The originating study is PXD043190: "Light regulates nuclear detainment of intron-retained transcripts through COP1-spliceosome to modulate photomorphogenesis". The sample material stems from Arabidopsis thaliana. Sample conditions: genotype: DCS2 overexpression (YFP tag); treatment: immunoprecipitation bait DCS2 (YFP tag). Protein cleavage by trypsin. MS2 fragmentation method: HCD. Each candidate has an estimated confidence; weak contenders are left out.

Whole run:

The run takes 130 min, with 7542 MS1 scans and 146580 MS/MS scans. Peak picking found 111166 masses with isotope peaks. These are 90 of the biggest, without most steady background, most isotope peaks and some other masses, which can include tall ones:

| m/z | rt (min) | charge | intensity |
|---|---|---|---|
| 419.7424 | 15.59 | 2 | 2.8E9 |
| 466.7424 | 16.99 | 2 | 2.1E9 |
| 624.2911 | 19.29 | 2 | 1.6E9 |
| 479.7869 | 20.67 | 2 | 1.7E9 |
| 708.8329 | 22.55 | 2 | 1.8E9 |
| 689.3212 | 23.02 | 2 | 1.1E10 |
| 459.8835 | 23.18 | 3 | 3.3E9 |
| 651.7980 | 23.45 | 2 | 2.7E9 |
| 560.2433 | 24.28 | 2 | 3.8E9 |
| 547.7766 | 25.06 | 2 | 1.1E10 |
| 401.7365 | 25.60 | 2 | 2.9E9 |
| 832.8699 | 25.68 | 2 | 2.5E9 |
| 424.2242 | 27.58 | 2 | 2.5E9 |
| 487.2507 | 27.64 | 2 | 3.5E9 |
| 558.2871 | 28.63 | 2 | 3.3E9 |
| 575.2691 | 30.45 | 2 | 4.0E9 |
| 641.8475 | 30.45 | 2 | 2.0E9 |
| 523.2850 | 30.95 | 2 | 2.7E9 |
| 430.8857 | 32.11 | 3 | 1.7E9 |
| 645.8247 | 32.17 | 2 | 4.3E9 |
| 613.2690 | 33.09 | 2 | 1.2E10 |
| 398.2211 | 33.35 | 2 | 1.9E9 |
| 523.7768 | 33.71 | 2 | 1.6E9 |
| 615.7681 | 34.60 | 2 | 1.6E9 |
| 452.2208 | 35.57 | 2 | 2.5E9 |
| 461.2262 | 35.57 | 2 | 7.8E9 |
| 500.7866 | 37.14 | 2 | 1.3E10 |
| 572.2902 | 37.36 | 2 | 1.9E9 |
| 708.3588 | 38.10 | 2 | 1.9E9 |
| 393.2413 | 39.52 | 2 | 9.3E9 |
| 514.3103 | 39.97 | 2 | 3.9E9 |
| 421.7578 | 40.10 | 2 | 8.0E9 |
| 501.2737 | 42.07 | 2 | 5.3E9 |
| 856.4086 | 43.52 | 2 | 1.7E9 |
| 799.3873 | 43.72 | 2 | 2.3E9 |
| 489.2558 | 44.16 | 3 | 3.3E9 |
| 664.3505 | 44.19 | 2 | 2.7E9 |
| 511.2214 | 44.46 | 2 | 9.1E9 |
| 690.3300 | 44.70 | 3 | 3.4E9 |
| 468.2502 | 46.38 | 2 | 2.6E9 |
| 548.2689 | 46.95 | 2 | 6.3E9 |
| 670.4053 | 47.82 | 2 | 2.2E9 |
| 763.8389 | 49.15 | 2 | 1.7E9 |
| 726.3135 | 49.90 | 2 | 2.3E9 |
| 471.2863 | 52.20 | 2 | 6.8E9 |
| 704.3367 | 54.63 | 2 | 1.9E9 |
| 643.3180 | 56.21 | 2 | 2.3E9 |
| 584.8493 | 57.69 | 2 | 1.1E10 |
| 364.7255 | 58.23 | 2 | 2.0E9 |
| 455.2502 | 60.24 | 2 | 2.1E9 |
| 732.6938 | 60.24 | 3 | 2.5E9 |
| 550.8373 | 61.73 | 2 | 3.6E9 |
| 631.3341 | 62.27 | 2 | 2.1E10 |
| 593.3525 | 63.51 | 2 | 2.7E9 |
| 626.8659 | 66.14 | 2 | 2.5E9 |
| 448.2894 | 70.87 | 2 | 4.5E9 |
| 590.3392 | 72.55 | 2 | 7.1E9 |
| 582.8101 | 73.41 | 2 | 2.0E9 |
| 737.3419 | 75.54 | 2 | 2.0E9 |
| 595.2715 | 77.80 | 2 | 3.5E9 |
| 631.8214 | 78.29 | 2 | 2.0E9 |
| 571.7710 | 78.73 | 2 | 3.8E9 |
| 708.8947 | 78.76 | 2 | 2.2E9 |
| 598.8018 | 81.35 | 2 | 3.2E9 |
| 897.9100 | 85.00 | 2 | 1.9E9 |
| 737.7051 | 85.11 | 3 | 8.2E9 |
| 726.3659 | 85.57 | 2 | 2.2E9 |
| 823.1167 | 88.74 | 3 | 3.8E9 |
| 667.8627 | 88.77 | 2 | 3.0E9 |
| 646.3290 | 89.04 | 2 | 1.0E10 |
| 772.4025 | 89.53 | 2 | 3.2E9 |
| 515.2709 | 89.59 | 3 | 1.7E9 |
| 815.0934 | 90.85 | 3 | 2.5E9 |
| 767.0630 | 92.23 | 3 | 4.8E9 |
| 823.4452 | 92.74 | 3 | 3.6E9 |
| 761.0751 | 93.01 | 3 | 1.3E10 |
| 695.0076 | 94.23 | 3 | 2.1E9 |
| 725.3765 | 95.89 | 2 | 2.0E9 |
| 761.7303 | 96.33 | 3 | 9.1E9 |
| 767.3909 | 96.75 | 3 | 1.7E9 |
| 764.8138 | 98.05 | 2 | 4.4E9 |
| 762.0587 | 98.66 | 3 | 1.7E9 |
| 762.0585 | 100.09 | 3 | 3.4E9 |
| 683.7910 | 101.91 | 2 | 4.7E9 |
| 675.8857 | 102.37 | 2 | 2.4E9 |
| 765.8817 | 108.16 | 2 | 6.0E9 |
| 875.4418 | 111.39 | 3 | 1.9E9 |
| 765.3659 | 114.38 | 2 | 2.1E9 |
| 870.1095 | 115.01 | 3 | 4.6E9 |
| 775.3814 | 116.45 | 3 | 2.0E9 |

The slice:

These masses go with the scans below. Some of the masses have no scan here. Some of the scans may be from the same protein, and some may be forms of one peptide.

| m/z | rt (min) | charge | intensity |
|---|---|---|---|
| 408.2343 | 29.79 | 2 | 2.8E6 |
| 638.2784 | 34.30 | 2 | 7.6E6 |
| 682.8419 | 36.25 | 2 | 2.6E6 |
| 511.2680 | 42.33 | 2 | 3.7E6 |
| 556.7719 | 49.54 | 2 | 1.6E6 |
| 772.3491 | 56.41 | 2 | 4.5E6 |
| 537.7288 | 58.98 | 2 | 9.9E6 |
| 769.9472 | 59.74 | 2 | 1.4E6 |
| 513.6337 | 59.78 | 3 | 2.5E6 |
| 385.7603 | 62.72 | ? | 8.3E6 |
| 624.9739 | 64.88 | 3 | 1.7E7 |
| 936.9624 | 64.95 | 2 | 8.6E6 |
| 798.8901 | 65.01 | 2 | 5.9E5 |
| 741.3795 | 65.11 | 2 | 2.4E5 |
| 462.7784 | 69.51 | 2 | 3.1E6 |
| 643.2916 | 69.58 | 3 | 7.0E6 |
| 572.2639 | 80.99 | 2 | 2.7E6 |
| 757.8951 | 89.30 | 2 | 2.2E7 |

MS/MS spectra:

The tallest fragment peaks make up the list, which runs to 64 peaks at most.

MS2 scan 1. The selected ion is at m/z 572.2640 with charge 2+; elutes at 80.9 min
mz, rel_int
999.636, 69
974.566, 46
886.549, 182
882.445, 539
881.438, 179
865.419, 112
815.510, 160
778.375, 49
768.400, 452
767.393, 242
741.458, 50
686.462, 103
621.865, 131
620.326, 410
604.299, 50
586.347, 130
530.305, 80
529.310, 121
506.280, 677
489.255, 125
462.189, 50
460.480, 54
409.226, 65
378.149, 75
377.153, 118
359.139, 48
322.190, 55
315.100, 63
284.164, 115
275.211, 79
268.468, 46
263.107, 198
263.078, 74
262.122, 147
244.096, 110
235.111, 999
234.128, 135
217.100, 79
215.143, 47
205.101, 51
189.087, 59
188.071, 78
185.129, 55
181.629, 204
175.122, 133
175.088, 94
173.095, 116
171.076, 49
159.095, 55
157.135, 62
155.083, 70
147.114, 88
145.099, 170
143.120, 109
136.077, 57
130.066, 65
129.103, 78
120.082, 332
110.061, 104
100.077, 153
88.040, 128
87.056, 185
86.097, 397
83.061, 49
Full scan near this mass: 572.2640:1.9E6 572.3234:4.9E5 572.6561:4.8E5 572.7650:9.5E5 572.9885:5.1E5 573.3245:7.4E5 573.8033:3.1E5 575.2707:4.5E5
Ion assignments:
ion	m/z
y1	175.122
y2	322.190
y3	409.226
y4	506.280
y5	620.326
y6	767.393
y7	881.438
b2	263.107
b3	377.153
y4-NH3	489.255
b3-H2O	359.139
a1	88.040
a2	235.111
imm(N)	87.056
imm(F)	120.082
Ranking: {"DFNFNPSFR": "99%"}
From: hypothetical protein (AT9943_LOCUS11431, A0A7G2EML3)

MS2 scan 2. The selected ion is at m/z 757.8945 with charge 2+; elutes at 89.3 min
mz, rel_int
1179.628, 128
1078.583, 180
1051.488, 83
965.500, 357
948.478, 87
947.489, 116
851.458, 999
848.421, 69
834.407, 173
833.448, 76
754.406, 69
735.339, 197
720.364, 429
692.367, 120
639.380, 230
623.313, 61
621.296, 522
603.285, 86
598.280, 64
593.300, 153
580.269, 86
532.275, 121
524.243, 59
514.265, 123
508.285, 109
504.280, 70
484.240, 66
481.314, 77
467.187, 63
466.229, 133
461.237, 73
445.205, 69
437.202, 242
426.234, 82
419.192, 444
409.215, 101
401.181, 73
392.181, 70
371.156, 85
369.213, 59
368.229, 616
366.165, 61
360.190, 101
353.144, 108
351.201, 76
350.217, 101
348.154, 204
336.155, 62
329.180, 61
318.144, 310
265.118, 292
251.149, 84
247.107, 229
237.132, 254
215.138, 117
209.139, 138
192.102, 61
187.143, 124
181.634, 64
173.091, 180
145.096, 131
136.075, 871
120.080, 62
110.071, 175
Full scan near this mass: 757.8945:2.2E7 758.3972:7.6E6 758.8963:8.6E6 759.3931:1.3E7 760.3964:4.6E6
Ion assignments:
ion	m/z
y3	368.229
y4	481.314
y6	639.380
y7	754.406
y8	851.458
y8²⁺	426.234
y9	965.500
y10	1078.583
y11	1179.628
b2	173.091
b3	336.155
b4	437.202
y3-H2O	350.217
y8-H2O	833.448
y9-H2O	947.489
y9-NH3	948.478
b3-H2O	318.144
b4-H2O	419.192
b5-H2O	532.275
a2	145.096
internal TL-CO	187.143
internal HV-CO	209.139
internal TL	215.138
internal HV	237.132
internal TY-H2O	247.107
internal IH	251.149
internal TY	265.118
internal TLN	329.180
internal TYT-H2O	348.154
internal TYT	366.165
internal PDGT	371.156
internal GTIH	409.215
internal PDGTI	484.240
internal PDGTIH	621.296
imm(H)	110.071
imm(Y)	136.075
Ranking: {"ATYTLNPDGTIHVL": "99%"}
From: Temperature-induced lipocalin-1 (TIL, Q9FGT8)

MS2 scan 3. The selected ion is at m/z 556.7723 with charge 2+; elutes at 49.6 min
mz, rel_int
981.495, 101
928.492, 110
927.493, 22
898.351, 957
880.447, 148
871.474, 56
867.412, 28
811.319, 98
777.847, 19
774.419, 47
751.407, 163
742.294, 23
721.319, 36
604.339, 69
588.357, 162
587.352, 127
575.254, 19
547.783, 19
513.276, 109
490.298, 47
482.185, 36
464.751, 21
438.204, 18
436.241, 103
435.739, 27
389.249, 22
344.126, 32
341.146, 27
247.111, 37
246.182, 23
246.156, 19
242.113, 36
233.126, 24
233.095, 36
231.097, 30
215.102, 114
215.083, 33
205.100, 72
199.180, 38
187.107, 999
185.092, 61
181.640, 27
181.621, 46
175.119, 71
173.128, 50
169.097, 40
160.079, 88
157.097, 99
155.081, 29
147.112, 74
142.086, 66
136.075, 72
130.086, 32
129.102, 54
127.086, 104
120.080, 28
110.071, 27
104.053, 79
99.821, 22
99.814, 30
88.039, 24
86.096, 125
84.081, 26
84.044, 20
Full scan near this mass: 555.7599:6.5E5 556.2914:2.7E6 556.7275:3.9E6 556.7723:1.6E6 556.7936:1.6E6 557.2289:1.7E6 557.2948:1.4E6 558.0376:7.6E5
Ion assignments:
ion	m/z
y1	175.119
y3	389.249
y4	490.298
y5	604.339
y6	751.407
y7	880.447
y8	981.495
b2	233.095
b2-H2O	215.083
b3-H2O	344.126
a2	205.100
imm(E-H2O)	84.044
imm(L/I)	86.096
imm(M)	104.053
imm(F)	120.080
Ranking: {"MTEFNTTLR": "99%"}
From: hypothetical protein (AT9943_LOCUS11431, A0A7G2EML3)

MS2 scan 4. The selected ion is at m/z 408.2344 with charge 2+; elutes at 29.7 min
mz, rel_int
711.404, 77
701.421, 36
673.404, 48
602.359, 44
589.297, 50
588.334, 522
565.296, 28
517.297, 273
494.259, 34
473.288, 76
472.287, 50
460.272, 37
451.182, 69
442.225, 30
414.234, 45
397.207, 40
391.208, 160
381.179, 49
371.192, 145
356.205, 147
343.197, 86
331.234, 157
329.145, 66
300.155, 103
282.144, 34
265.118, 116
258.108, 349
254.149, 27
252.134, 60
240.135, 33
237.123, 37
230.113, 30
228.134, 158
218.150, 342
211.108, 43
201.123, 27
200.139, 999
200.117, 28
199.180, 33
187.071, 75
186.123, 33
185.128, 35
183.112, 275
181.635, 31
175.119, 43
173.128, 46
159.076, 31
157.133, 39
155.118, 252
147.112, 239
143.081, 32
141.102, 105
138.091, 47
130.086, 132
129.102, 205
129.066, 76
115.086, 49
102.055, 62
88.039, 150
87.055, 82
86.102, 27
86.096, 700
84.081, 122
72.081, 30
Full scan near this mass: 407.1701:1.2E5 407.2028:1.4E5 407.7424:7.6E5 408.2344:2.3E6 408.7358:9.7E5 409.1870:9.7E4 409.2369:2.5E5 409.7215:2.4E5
Ion assignments:
ion	m/z
y1	147.112
y2	218.150
y3	331.234
y4	460.272
y5	517.297
y6	588.334
y7	701.421
b2	228.134
y1-H2O	129.102
y1-NH3	130.086
y2-NH3	201.123
b2-NH3	211.108
b3-NH3	282.144
a1	87.055
a2	200.139
internal AG	129.066
internal LA-CO	157.133
internal GE-CO	159.076
internal LA	185.128
internal GE	187.071
internal AGE	258.108
internal GEI	300.155
internal LAGE	371.192
imm(K-NH3)	84.081
imm(L/I)	86.096
imm(E)	102.055
Ranking: {"NLAGEIAK": "99%"}
From: 26S proteasome non-ATPase regulatory subunit 2 homolog B (RPN1B, Q6XJG8)

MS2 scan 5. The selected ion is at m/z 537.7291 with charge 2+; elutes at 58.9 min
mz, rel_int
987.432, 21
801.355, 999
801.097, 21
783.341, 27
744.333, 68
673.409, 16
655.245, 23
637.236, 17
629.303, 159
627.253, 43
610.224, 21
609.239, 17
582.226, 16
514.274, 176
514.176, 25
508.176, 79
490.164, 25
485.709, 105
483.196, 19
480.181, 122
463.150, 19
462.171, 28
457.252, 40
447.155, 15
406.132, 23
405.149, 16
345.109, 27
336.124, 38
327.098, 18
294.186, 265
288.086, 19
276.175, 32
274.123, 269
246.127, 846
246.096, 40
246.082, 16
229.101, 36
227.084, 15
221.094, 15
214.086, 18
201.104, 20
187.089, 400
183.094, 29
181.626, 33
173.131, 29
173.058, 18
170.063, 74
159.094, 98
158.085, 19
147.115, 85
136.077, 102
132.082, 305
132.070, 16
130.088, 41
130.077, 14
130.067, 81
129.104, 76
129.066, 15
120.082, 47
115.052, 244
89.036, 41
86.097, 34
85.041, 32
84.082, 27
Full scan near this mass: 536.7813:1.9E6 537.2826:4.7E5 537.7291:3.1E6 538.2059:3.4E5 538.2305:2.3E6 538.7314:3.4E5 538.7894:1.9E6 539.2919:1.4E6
Ion assignments:
ion	m/z
y1	147.115
y2	294.186
y3	457.252
y4	514.274
y5	629.303
y6	744.333
y7	801.355
y8	987.432
b2	274.123
y1-H2O	129.104
y1-NH3	130.088
y2-H2O	276.175
y7-H2O	783.341
y8-NH3²⁺	485.709
a2	246.127
internal GD	173.058
internal GY	221.094
internal GDD	288.086
internal DGY	336.124
internal GDDG	345.109
internal DGYF	483.196
imm(K-NH3)	84.082
imm(F)	120.082
imm(Y)	136.077
imm(W)	159.094
Ranking: {"SWGDDGYFK": "99%"}
From: Cathepsin B-like protease 2 (CATHB2, Q93VC9) (or a close relative)

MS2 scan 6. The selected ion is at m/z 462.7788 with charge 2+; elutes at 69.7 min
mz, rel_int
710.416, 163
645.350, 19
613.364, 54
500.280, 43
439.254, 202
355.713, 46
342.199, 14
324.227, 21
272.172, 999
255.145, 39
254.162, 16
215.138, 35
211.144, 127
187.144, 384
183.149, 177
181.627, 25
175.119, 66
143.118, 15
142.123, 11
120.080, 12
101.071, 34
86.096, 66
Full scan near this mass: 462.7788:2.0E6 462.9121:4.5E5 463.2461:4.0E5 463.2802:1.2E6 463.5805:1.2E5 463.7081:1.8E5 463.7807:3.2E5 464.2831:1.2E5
Ion assignments:
ion	m/z
y1	175.119
y2	272.172
y4	500.280
y5	613.364
y6	710.416
y6²⁺	355.713
b2	215.138
y2-H2O	254.162
y2-NH3	255.145
a2	187.144
internal LP-CO	183.149
internal LP	211.144
internal LPL	324.227
internal LLD	342.199
internal PLLD	439.254
imm(L/I)	86.096
Ranking: {"TLPLLDPR": "99%"}
From: Protein DETOXIFICATION 33 (DTX33, Q9SX83)

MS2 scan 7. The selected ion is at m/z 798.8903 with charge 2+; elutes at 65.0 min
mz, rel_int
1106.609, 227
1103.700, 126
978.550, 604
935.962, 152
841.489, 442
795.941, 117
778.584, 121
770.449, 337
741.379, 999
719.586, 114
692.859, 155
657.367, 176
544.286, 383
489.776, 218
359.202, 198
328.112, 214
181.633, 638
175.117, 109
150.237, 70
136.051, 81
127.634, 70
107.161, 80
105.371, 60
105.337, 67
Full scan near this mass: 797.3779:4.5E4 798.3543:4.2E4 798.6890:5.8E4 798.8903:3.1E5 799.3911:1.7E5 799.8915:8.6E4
Ion assignments:
ion	m/z
y1	175.117
y3	359.202
y5	544.286
y6	657.367
y7	770.449
y8	841.489
y9	978.550
y9²⁺	489.776
y10	1106.609
y12²⁺	692.859
y13²⁺	741.379
b3	328.112
Ranking: {"DPDYQHALIGQPSR": "99%"}
From: Temperature-induced lipocalin-1 (TIL, Q9FGT8)

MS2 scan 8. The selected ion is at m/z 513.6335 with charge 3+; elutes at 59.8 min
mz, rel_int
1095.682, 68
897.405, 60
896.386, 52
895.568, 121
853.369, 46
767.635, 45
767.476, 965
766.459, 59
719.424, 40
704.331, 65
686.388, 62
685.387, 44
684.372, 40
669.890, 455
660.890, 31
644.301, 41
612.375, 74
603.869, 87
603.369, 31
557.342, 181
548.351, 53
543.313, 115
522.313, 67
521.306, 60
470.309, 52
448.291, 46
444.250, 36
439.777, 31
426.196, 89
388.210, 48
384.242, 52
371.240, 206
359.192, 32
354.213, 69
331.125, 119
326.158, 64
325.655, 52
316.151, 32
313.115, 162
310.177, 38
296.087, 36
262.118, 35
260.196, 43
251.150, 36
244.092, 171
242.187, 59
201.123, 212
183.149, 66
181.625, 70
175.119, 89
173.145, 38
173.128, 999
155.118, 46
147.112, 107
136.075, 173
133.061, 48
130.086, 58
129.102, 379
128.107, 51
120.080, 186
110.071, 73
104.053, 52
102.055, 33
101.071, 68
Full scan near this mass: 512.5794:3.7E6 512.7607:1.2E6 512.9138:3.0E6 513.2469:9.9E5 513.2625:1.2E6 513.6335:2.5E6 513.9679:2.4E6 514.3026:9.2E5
Ion assignments:
ion	m/z
y1	175.119
y3	371.240
y4	470.309
y5	557.342
y7	767.476
y7²⁺	384.242
y8	895.568
y8²⁺	448.291
y10	1095.682
y10²⁺	548.351
y11²⁺	612.375
y12²⁺	669.890
y13²⁺	719.424
b2	201.123
b3	316.151
y3-NH3	354.213
y8-NH3²⁺	439.777
y11-H2O²⁺	603.369
y11-NH3²⁺	603.869
y12-H2O²⁺	660.890
b4-H2O	426.196
a2	173.128
internal LK	242.187
internal DQ	244.092
internal DQS-H2O	313.115
internal DQS	331.125
imm(Q)	101.071
Ranking: {"TVDQSLKPISVPVR": "99%"}
From: 26S proteasome non-ATPase regulatory subunit 2 homolog B (RPN1B, Q6XJG8)

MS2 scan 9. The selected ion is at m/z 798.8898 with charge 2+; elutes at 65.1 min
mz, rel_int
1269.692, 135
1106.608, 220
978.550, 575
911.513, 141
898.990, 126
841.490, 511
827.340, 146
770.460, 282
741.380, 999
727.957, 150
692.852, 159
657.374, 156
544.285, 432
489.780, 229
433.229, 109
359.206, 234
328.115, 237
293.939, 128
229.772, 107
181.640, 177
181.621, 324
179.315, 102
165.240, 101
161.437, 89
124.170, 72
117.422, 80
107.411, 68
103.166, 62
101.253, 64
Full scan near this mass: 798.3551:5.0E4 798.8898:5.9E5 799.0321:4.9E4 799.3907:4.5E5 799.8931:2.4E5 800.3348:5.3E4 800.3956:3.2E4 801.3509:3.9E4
Same precursor as scan 7 and at about the same time. Shared peaks include scan 7's y6, y7, y8, y9, y9²⁺, y10, y12²⁺ and y13²⁺.
Ion assignments:
ion	m/z
y3	359.206
y5	544.285
y6	657.374
y7	770.460
y8	841.490
y9	978.550
y9²⁺	489.780
y10	1106.608
y12²⁺	692.852
y13²⁺	741.380
b3	328.115
b7	827.340
Ranking: {"DPDYQHALIGQPSR": "99%"}
From: Temperature-induced lipocalin-1 (TIL, Q9FGT8)

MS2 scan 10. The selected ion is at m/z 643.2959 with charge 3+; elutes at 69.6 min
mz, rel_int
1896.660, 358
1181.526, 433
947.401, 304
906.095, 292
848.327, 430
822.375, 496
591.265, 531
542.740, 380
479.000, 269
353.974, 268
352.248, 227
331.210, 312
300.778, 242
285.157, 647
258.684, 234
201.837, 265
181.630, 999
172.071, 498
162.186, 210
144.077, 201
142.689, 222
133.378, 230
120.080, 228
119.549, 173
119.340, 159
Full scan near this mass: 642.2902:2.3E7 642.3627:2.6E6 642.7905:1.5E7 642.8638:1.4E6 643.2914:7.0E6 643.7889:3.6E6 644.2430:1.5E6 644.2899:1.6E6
Ion assignments:
ion	m/z
y3	331.210
y8	848.327
y9	947.401
y10²⁺	542.740
y11	1181.526
y11²⁺	591.265
y15²⁺	822.375
b2	172.071
b3	285.157
a2	144.077
imm(F)	120.080
Ranking: {"NGLFVDTPHVDDGDDVGR": "90%"}
From: Glutathione reductase (AT9943_LOCUS11917, A0A7G2EQ54)

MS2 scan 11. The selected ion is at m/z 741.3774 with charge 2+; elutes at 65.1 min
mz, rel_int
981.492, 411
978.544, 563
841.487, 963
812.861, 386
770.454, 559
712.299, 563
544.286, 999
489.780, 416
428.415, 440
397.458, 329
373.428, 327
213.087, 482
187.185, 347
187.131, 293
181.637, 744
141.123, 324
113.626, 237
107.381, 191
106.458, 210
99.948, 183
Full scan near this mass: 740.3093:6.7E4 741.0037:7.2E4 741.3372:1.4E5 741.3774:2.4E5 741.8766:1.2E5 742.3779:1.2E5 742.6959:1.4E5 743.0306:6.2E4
Relative to scan 9, the neutral mass is about 115.02 Da lighter. The peaks in common include that scan's y5, y7, y8, y9 and y9²⁺. Moved by the same mass: that scan's b3 to 213.087 (b2 here), b7 to 712.299 (b6 here).
Ion assignments:
ion	m/z
y5	544.286
y7	770.454
y8	841.487
y9	978.544
y9²⁺	489.780
b2	213.087
b6	712.299
Ranking: {"PDYQHALIGQPSR": "90%"}
From: Temperature-induced lipocalin-1 (TIL, Q9FGT8)

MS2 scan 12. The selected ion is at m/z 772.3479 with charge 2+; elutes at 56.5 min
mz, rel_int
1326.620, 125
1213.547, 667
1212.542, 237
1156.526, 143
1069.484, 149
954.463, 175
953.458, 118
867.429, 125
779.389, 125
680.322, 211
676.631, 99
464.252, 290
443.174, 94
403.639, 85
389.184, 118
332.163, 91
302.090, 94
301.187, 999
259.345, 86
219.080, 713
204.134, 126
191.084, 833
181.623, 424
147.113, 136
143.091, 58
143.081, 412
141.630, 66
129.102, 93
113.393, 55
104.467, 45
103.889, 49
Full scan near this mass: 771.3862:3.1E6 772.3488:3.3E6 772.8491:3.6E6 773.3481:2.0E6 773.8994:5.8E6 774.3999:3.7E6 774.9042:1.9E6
Ion assignments:
ion	m/z
y1	147.113
y2	204.134
y3	301.187
y4	464.252
y6	680.322
y7	779.389
y9	953.458
y12	1212.542
b2	219.080
b3	332.163
b4	389.184
y1-H2O	129.102
a2	191.084
Ranking: {"SMLGSDSSVTDYPGK": "99%"}
From: Phosphoglycerate mutase-like protein 1 (At5g64460, Q9FGF0)

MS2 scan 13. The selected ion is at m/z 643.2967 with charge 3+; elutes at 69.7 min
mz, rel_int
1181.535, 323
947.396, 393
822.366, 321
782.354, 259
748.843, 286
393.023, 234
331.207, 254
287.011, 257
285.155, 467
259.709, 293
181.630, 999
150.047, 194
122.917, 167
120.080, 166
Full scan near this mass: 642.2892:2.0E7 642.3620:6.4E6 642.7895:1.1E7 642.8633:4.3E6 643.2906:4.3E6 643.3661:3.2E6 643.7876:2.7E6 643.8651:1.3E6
The same precursor as scan 10 and at about the same time. Recurring here: that scan's b3, y3, y9, y11 and y15²⁺.
Ion assignments:
ion	m/z
y3	331.207
y9	947.396
y11	1181.535
y14²⁺	748.843
y15²⁺	822.366
b3	285.155
imm(F)	120.080
Ranking: {"NGLFVDTPHVDDGDDVGR": "90%"}
From: Glutathione reductase (AT9943_LOCUS11917, A0A7G2EQ54)

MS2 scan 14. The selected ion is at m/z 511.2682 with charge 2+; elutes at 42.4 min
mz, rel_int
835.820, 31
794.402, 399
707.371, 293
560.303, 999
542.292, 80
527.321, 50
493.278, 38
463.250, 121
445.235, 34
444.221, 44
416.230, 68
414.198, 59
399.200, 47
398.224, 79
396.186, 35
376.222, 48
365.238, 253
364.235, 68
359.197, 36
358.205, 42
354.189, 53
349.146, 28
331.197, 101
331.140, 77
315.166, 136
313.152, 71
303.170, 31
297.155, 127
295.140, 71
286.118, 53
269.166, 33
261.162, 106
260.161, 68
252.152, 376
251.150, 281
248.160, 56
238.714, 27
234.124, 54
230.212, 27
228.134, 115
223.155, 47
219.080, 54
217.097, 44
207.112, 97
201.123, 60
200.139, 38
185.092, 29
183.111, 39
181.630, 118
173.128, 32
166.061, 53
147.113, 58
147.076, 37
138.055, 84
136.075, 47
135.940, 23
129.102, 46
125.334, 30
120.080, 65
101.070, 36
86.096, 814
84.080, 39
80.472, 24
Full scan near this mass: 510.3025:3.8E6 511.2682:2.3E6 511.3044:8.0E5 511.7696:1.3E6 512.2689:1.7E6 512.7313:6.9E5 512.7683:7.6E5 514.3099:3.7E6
Ion assignments:
ion	m/z
y1	147.113
y2	248.160
y3	376.222
y4	463.250
y5	560.303
y6	707.371
y6²⁺	354.189
y7	794.402
b3	228.134
b4	315.166
y1-H2O	129.102
y3-H2O	358.205
y4-H2O	445.235
y5-H2O	542.292
b4-H2O	297.155
b5-H2O	444.221
a3	200.139
internal LS-CO	173.128
internal LS-H2O	183.111
internal PS	185.092
internal LS	201.123
internal PSQ-H2O	295.140
internal PSQ	313.152
internal PSQT	414.198
imm(K-NH3)	84.080
imm(L/I)	86.096
imm(Q)	101.070
imm(F)	120.080
Ranking: {"GGLSFPSQTK": "99%"}
From: Eukaryotic aspartyl protease family protein (F15G16.210, Q9M356)

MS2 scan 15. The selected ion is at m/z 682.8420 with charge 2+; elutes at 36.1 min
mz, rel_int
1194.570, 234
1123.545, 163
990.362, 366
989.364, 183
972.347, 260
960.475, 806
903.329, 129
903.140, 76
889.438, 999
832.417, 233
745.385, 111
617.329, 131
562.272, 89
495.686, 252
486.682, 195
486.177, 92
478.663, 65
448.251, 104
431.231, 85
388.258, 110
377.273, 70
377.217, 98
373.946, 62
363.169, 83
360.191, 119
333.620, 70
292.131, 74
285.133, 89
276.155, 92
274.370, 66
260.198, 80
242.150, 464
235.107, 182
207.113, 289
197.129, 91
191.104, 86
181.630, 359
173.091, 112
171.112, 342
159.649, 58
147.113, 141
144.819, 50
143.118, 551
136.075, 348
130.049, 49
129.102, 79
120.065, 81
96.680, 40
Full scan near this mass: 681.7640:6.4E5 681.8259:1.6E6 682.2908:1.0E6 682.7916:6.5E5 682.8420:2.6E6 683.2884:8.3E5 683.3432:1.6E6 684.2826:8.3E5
Ion assignments:
ion	m/z
y1	147.113
y2	260.198
y3	388.258
y5	617.329
y6	745.385
y7	832.417
y8	889.438
y9	960.475
y10	1123.545
y10²⁺	562.272
y11	1194.570
b2	171.112
b3	242.150
y1-H2O	129.102
a2	143.118
internal AY-CO	207.113
internal AY	235.107
internal YAG	292.131
internal AYAG	363.169
imm(Y)	136.075
Ranking: {"GIAYAGSQNDQIK": "99%"}
From: 26S proteasome non-ATPase regulatory subunit 2 homolog B (RPN1B, Q6XJG8)

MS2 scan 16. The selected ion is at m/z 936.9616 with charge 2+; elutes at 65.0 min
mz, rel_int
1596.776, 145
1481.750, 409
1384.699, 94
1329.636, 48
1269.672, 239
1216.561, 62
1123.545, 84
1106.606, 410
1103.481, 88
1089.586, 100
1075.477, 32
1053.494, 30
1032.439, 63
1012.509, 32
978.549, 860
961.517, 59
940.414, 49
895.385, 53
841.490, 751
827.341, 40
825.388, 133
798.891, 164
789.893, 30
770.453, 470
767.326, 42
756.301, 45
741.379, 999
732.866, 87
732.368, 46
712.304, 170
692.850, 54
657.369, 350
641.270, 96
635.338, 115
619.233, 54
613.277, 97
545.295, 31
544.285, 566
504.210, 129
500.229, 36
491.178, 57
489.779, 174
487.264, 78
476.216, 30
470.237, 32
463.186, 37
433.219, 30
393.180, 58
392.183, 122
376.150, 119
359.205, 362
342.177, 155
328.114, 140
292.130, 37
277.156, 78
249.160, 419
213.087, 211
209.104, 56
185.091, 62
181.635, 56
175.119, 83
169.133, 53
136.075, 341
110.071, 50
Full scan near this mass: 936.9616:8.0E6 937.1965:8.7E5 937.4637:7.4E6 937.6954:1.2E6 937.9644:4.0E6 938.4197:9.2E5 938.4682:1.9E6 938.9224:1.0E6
Relative to scan 7, this peptide measures about 276.14 Da heavier. Recurring here: that scan's y6, y7, y8, y9, y9²⁺, y10, y12²⁺ and y13²⁺.
Ion assignments:
ion	m/z
y1	175.119
y3	359.205
y4	487.264
y5	544.285
y6	657.369
y7	770.453
y8	841.490
y9	978.549
y9²⁺	489.779
y10	1106.606
y11	1269.672
y11²⁺	635.338
y12	1384.699
y12²⁺	692.850
y13	1481.750
y13²⁺	741.379
y14	1596.776
y14²⁺	798.891
b2	277.156
b3	392.183
b6	767.326
b7	895.385
b8	1032.439
b9	1103.481
b10	1216.561
y3-NH3	342.177
y4-NH3	470.237
y9-NH3	961.517
y10-NH3	1089.586
y10-NH3²⁺	545.295
y13-H2O²⁺	732.368
y13-NH3²⁺	732.866
y14-H2O²⁺	789.893
a2	249.160
internal PS	185.091
internal HA	209.104
internal DP	213.087
internal YQ	292.130
internal DPD	328.114
internal PDY	376.150
internal DPDY	491.178
internal YQHA	500.229
internal PDYQ	504.210
internal PDYQH	641.270
internal PDYQHA	712.304
imm(H)	110.071
imm(Y)	136.075
Ranking: {"YIDPDYQHALIGQPSR": "99%"}
From: Temperature-induced lipocalin-1 (TIL, Q9FGT8)

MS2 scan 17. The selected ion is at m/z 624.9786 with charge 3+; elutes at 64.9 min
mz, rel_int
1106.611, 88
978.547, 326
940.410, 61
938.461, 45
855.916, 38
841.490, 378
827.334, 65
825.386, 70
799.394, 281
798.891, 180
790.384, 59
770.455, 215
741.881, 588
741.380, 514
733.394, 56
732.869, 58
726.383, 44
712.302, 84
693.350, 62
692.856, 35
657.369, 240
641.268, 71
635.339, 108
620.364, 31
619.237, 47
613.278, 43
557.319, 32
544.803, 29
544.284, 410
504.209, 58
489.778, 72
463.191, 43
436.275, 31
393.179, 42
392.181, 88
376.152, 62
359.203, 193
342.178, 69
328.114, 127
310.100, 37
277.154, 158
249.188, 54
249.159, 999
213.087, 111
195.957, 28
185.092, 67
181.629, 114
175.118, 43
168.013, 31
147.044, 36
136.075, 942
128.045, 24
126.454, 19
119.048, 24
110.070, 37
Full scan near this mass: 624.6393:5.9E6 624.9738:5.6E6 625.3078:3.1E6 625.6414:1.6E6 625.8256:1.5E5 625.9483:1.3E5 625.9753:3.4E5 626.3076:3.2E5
Same neutral mass as scan 16, in a different charge state and at about the same time. The peaks in common include that scan's y8, y9, y9²⁺, y10, y11²⁺, y12²⁺, y13²⁺ and y14²⁺.
Ion assignments:
ion	m/z
y1	175.118
y3	359.203
y5	544.284
y6	657.369
y7	770.455
y8	841.490
y9	978.547
y9²⁺	489.778
y10	1106.611
y11²⁺	635.339
y12²⁺	692.856
y13²⁺	741.380
y14²⁺	798.891
b2	277.154
b3	392.181
y3-NH3	342.178
y10-H2O²⁺	544.803
y13-NH3²⁺	732.869
y14-NH3²⁺	790.384
a2	249.159
internal PS	185.092
internal DP	213.087
internal DPD	328.114
internal PDY	376.152
internal PDYQ	504.209
internal PDYQH	641.268
internal PDYQHA	712.302
imm(H)	110.070
imm(Y)	136.075
y13²⁺ M+1	741.881
y14²⁺ M+1	799.394
Ranking: {"YIDPDYQHALIGQPSR": "99%"}
From: Temperature-induced lipocalin-1 (TIL, Q9FGT8)

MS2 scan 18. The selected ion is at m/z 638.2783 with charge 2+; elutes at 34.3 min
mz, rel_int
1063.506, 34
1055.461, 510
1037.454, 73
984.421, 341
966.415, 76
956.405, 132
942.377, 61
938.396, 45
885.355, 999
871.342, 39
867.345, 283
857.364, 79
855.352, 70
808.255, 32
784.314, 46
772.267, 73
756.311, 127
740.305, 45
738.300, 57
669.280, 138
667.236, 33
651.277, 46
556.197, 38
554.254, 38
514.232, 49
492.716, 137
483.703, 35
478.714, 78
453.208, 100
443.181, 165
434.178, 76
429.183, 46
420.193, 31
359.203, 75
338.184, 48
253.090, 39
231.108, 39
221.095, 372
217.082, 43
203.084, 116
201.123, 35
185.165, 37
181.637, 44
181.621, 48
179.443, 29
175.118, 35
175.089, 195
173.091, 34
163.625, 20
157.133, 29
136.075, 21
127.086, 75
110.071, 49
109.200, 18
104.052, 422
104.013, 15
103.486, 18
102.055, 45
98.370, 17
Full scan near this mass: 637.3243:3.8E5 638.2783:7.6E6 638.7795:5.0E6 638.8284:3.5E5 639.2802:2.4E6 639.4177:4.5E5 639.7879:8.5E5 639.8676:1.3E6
Ion assignments:
ion	m/z
y2	221.095
b2	201.123
b3	338.184
b4	453.208
b5	554.254
b6	669.280
b7	756.311
b8	885.355
b8²⁺	443.181
b9	984.421
b9²⁺	492.716
b10	1055.461
y2-H2O	203.084
b6-H2O	651.277
b7-H2O	738.300
b8-H2O	867.345
b8-H2O²⁺	434.178
b9-H2O	966.415
b10-H2O	1037.454
a8	857.364
internal DT	217.082
internal HD	253.090
imm(E)	102.055
imm(M)	104.052
imm(H)	110.071
Ranking: {"LSHDTDSEVAMA": "99%"}
From: 26S proteasome non-ATPase regulatory subunit 2 homolog B (RPN1B, Q6XJG8)

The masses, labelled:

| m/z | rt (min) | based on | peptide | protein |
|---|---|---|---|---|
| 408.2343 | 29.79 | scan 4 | NLAGEIAK | RPN1B |
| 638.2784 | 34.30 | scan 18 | LSHDTDSEVAMA | RPN1B |
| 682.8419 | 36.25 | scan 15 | GIAYAGSQNDQIK | RPN1B |
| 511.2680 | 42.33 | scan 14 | GGLSFPSQTK | F15G16.210 |
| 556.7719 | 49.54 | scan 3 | MTEFNTTLR | hypothetical protein (A0A7G2EML3) |
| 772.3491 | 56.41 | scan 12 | SMLGSDSSVTDYPGK | At5g64460 |
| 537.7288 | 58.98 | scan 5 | SWGDDGYFK | CATHB2 (or a close relative) |
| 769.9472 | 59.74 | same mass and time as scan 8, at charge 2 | TVDQSLKPISVPVR | RPN1B |
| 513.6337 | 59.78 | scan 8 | TVDQSLKPISVPVR | RPN1B |
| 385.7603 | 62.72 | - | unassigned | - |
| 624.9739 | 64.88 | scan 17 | YIDPDYQHALIGQPSR | TIL |
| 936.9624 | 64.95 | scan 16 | YIDPDYQHALIGQPSR | TIL |
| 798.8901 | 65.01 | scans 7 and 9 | DPDYQHALIGQPSR | TIL |
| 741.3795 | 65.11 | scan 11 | PDYQHALIGQPSR | TIL |
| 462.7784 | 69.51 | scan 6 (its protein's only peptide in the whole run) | TLPLLDPR | DTX33 (rests on one peptide) |
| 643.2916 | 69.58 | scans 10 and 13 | NGLFVDTPHVDDGDDVGR | Glutathione reductase (A0A7G2EQ54) |
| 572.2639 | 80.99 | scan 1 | DFNFNPSFR | hypothetical protein (A0A7G2EML3) |
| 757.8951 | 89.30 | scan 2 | ATYTLNPDGTIHVL | TIL |

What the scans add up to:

- Scans 1 and 3: 2 peptides of hypothetical protein (AT9943_LOCUS11431, A0A7G2EML3). These scans cover residues 479-487 and 536-544 of its 788 residues.
- Scans 2, 7, 9, 11, 16 and 17: 4 peptides of Temperature-induced lipocalin-1 (TIL, Q9FGT8). These scans cover residues 42-55 and 106-121 of its 186 residues.
- Scans 4, 8, 15 and 18: 4 peptides of 26S proteasome non-ATPase regulatory subunit 2 homolog B (RPN1B, Q6XJG8). These scans cover residues 157-164, 491-503, 695-706 and 814-827 of its 891 residues.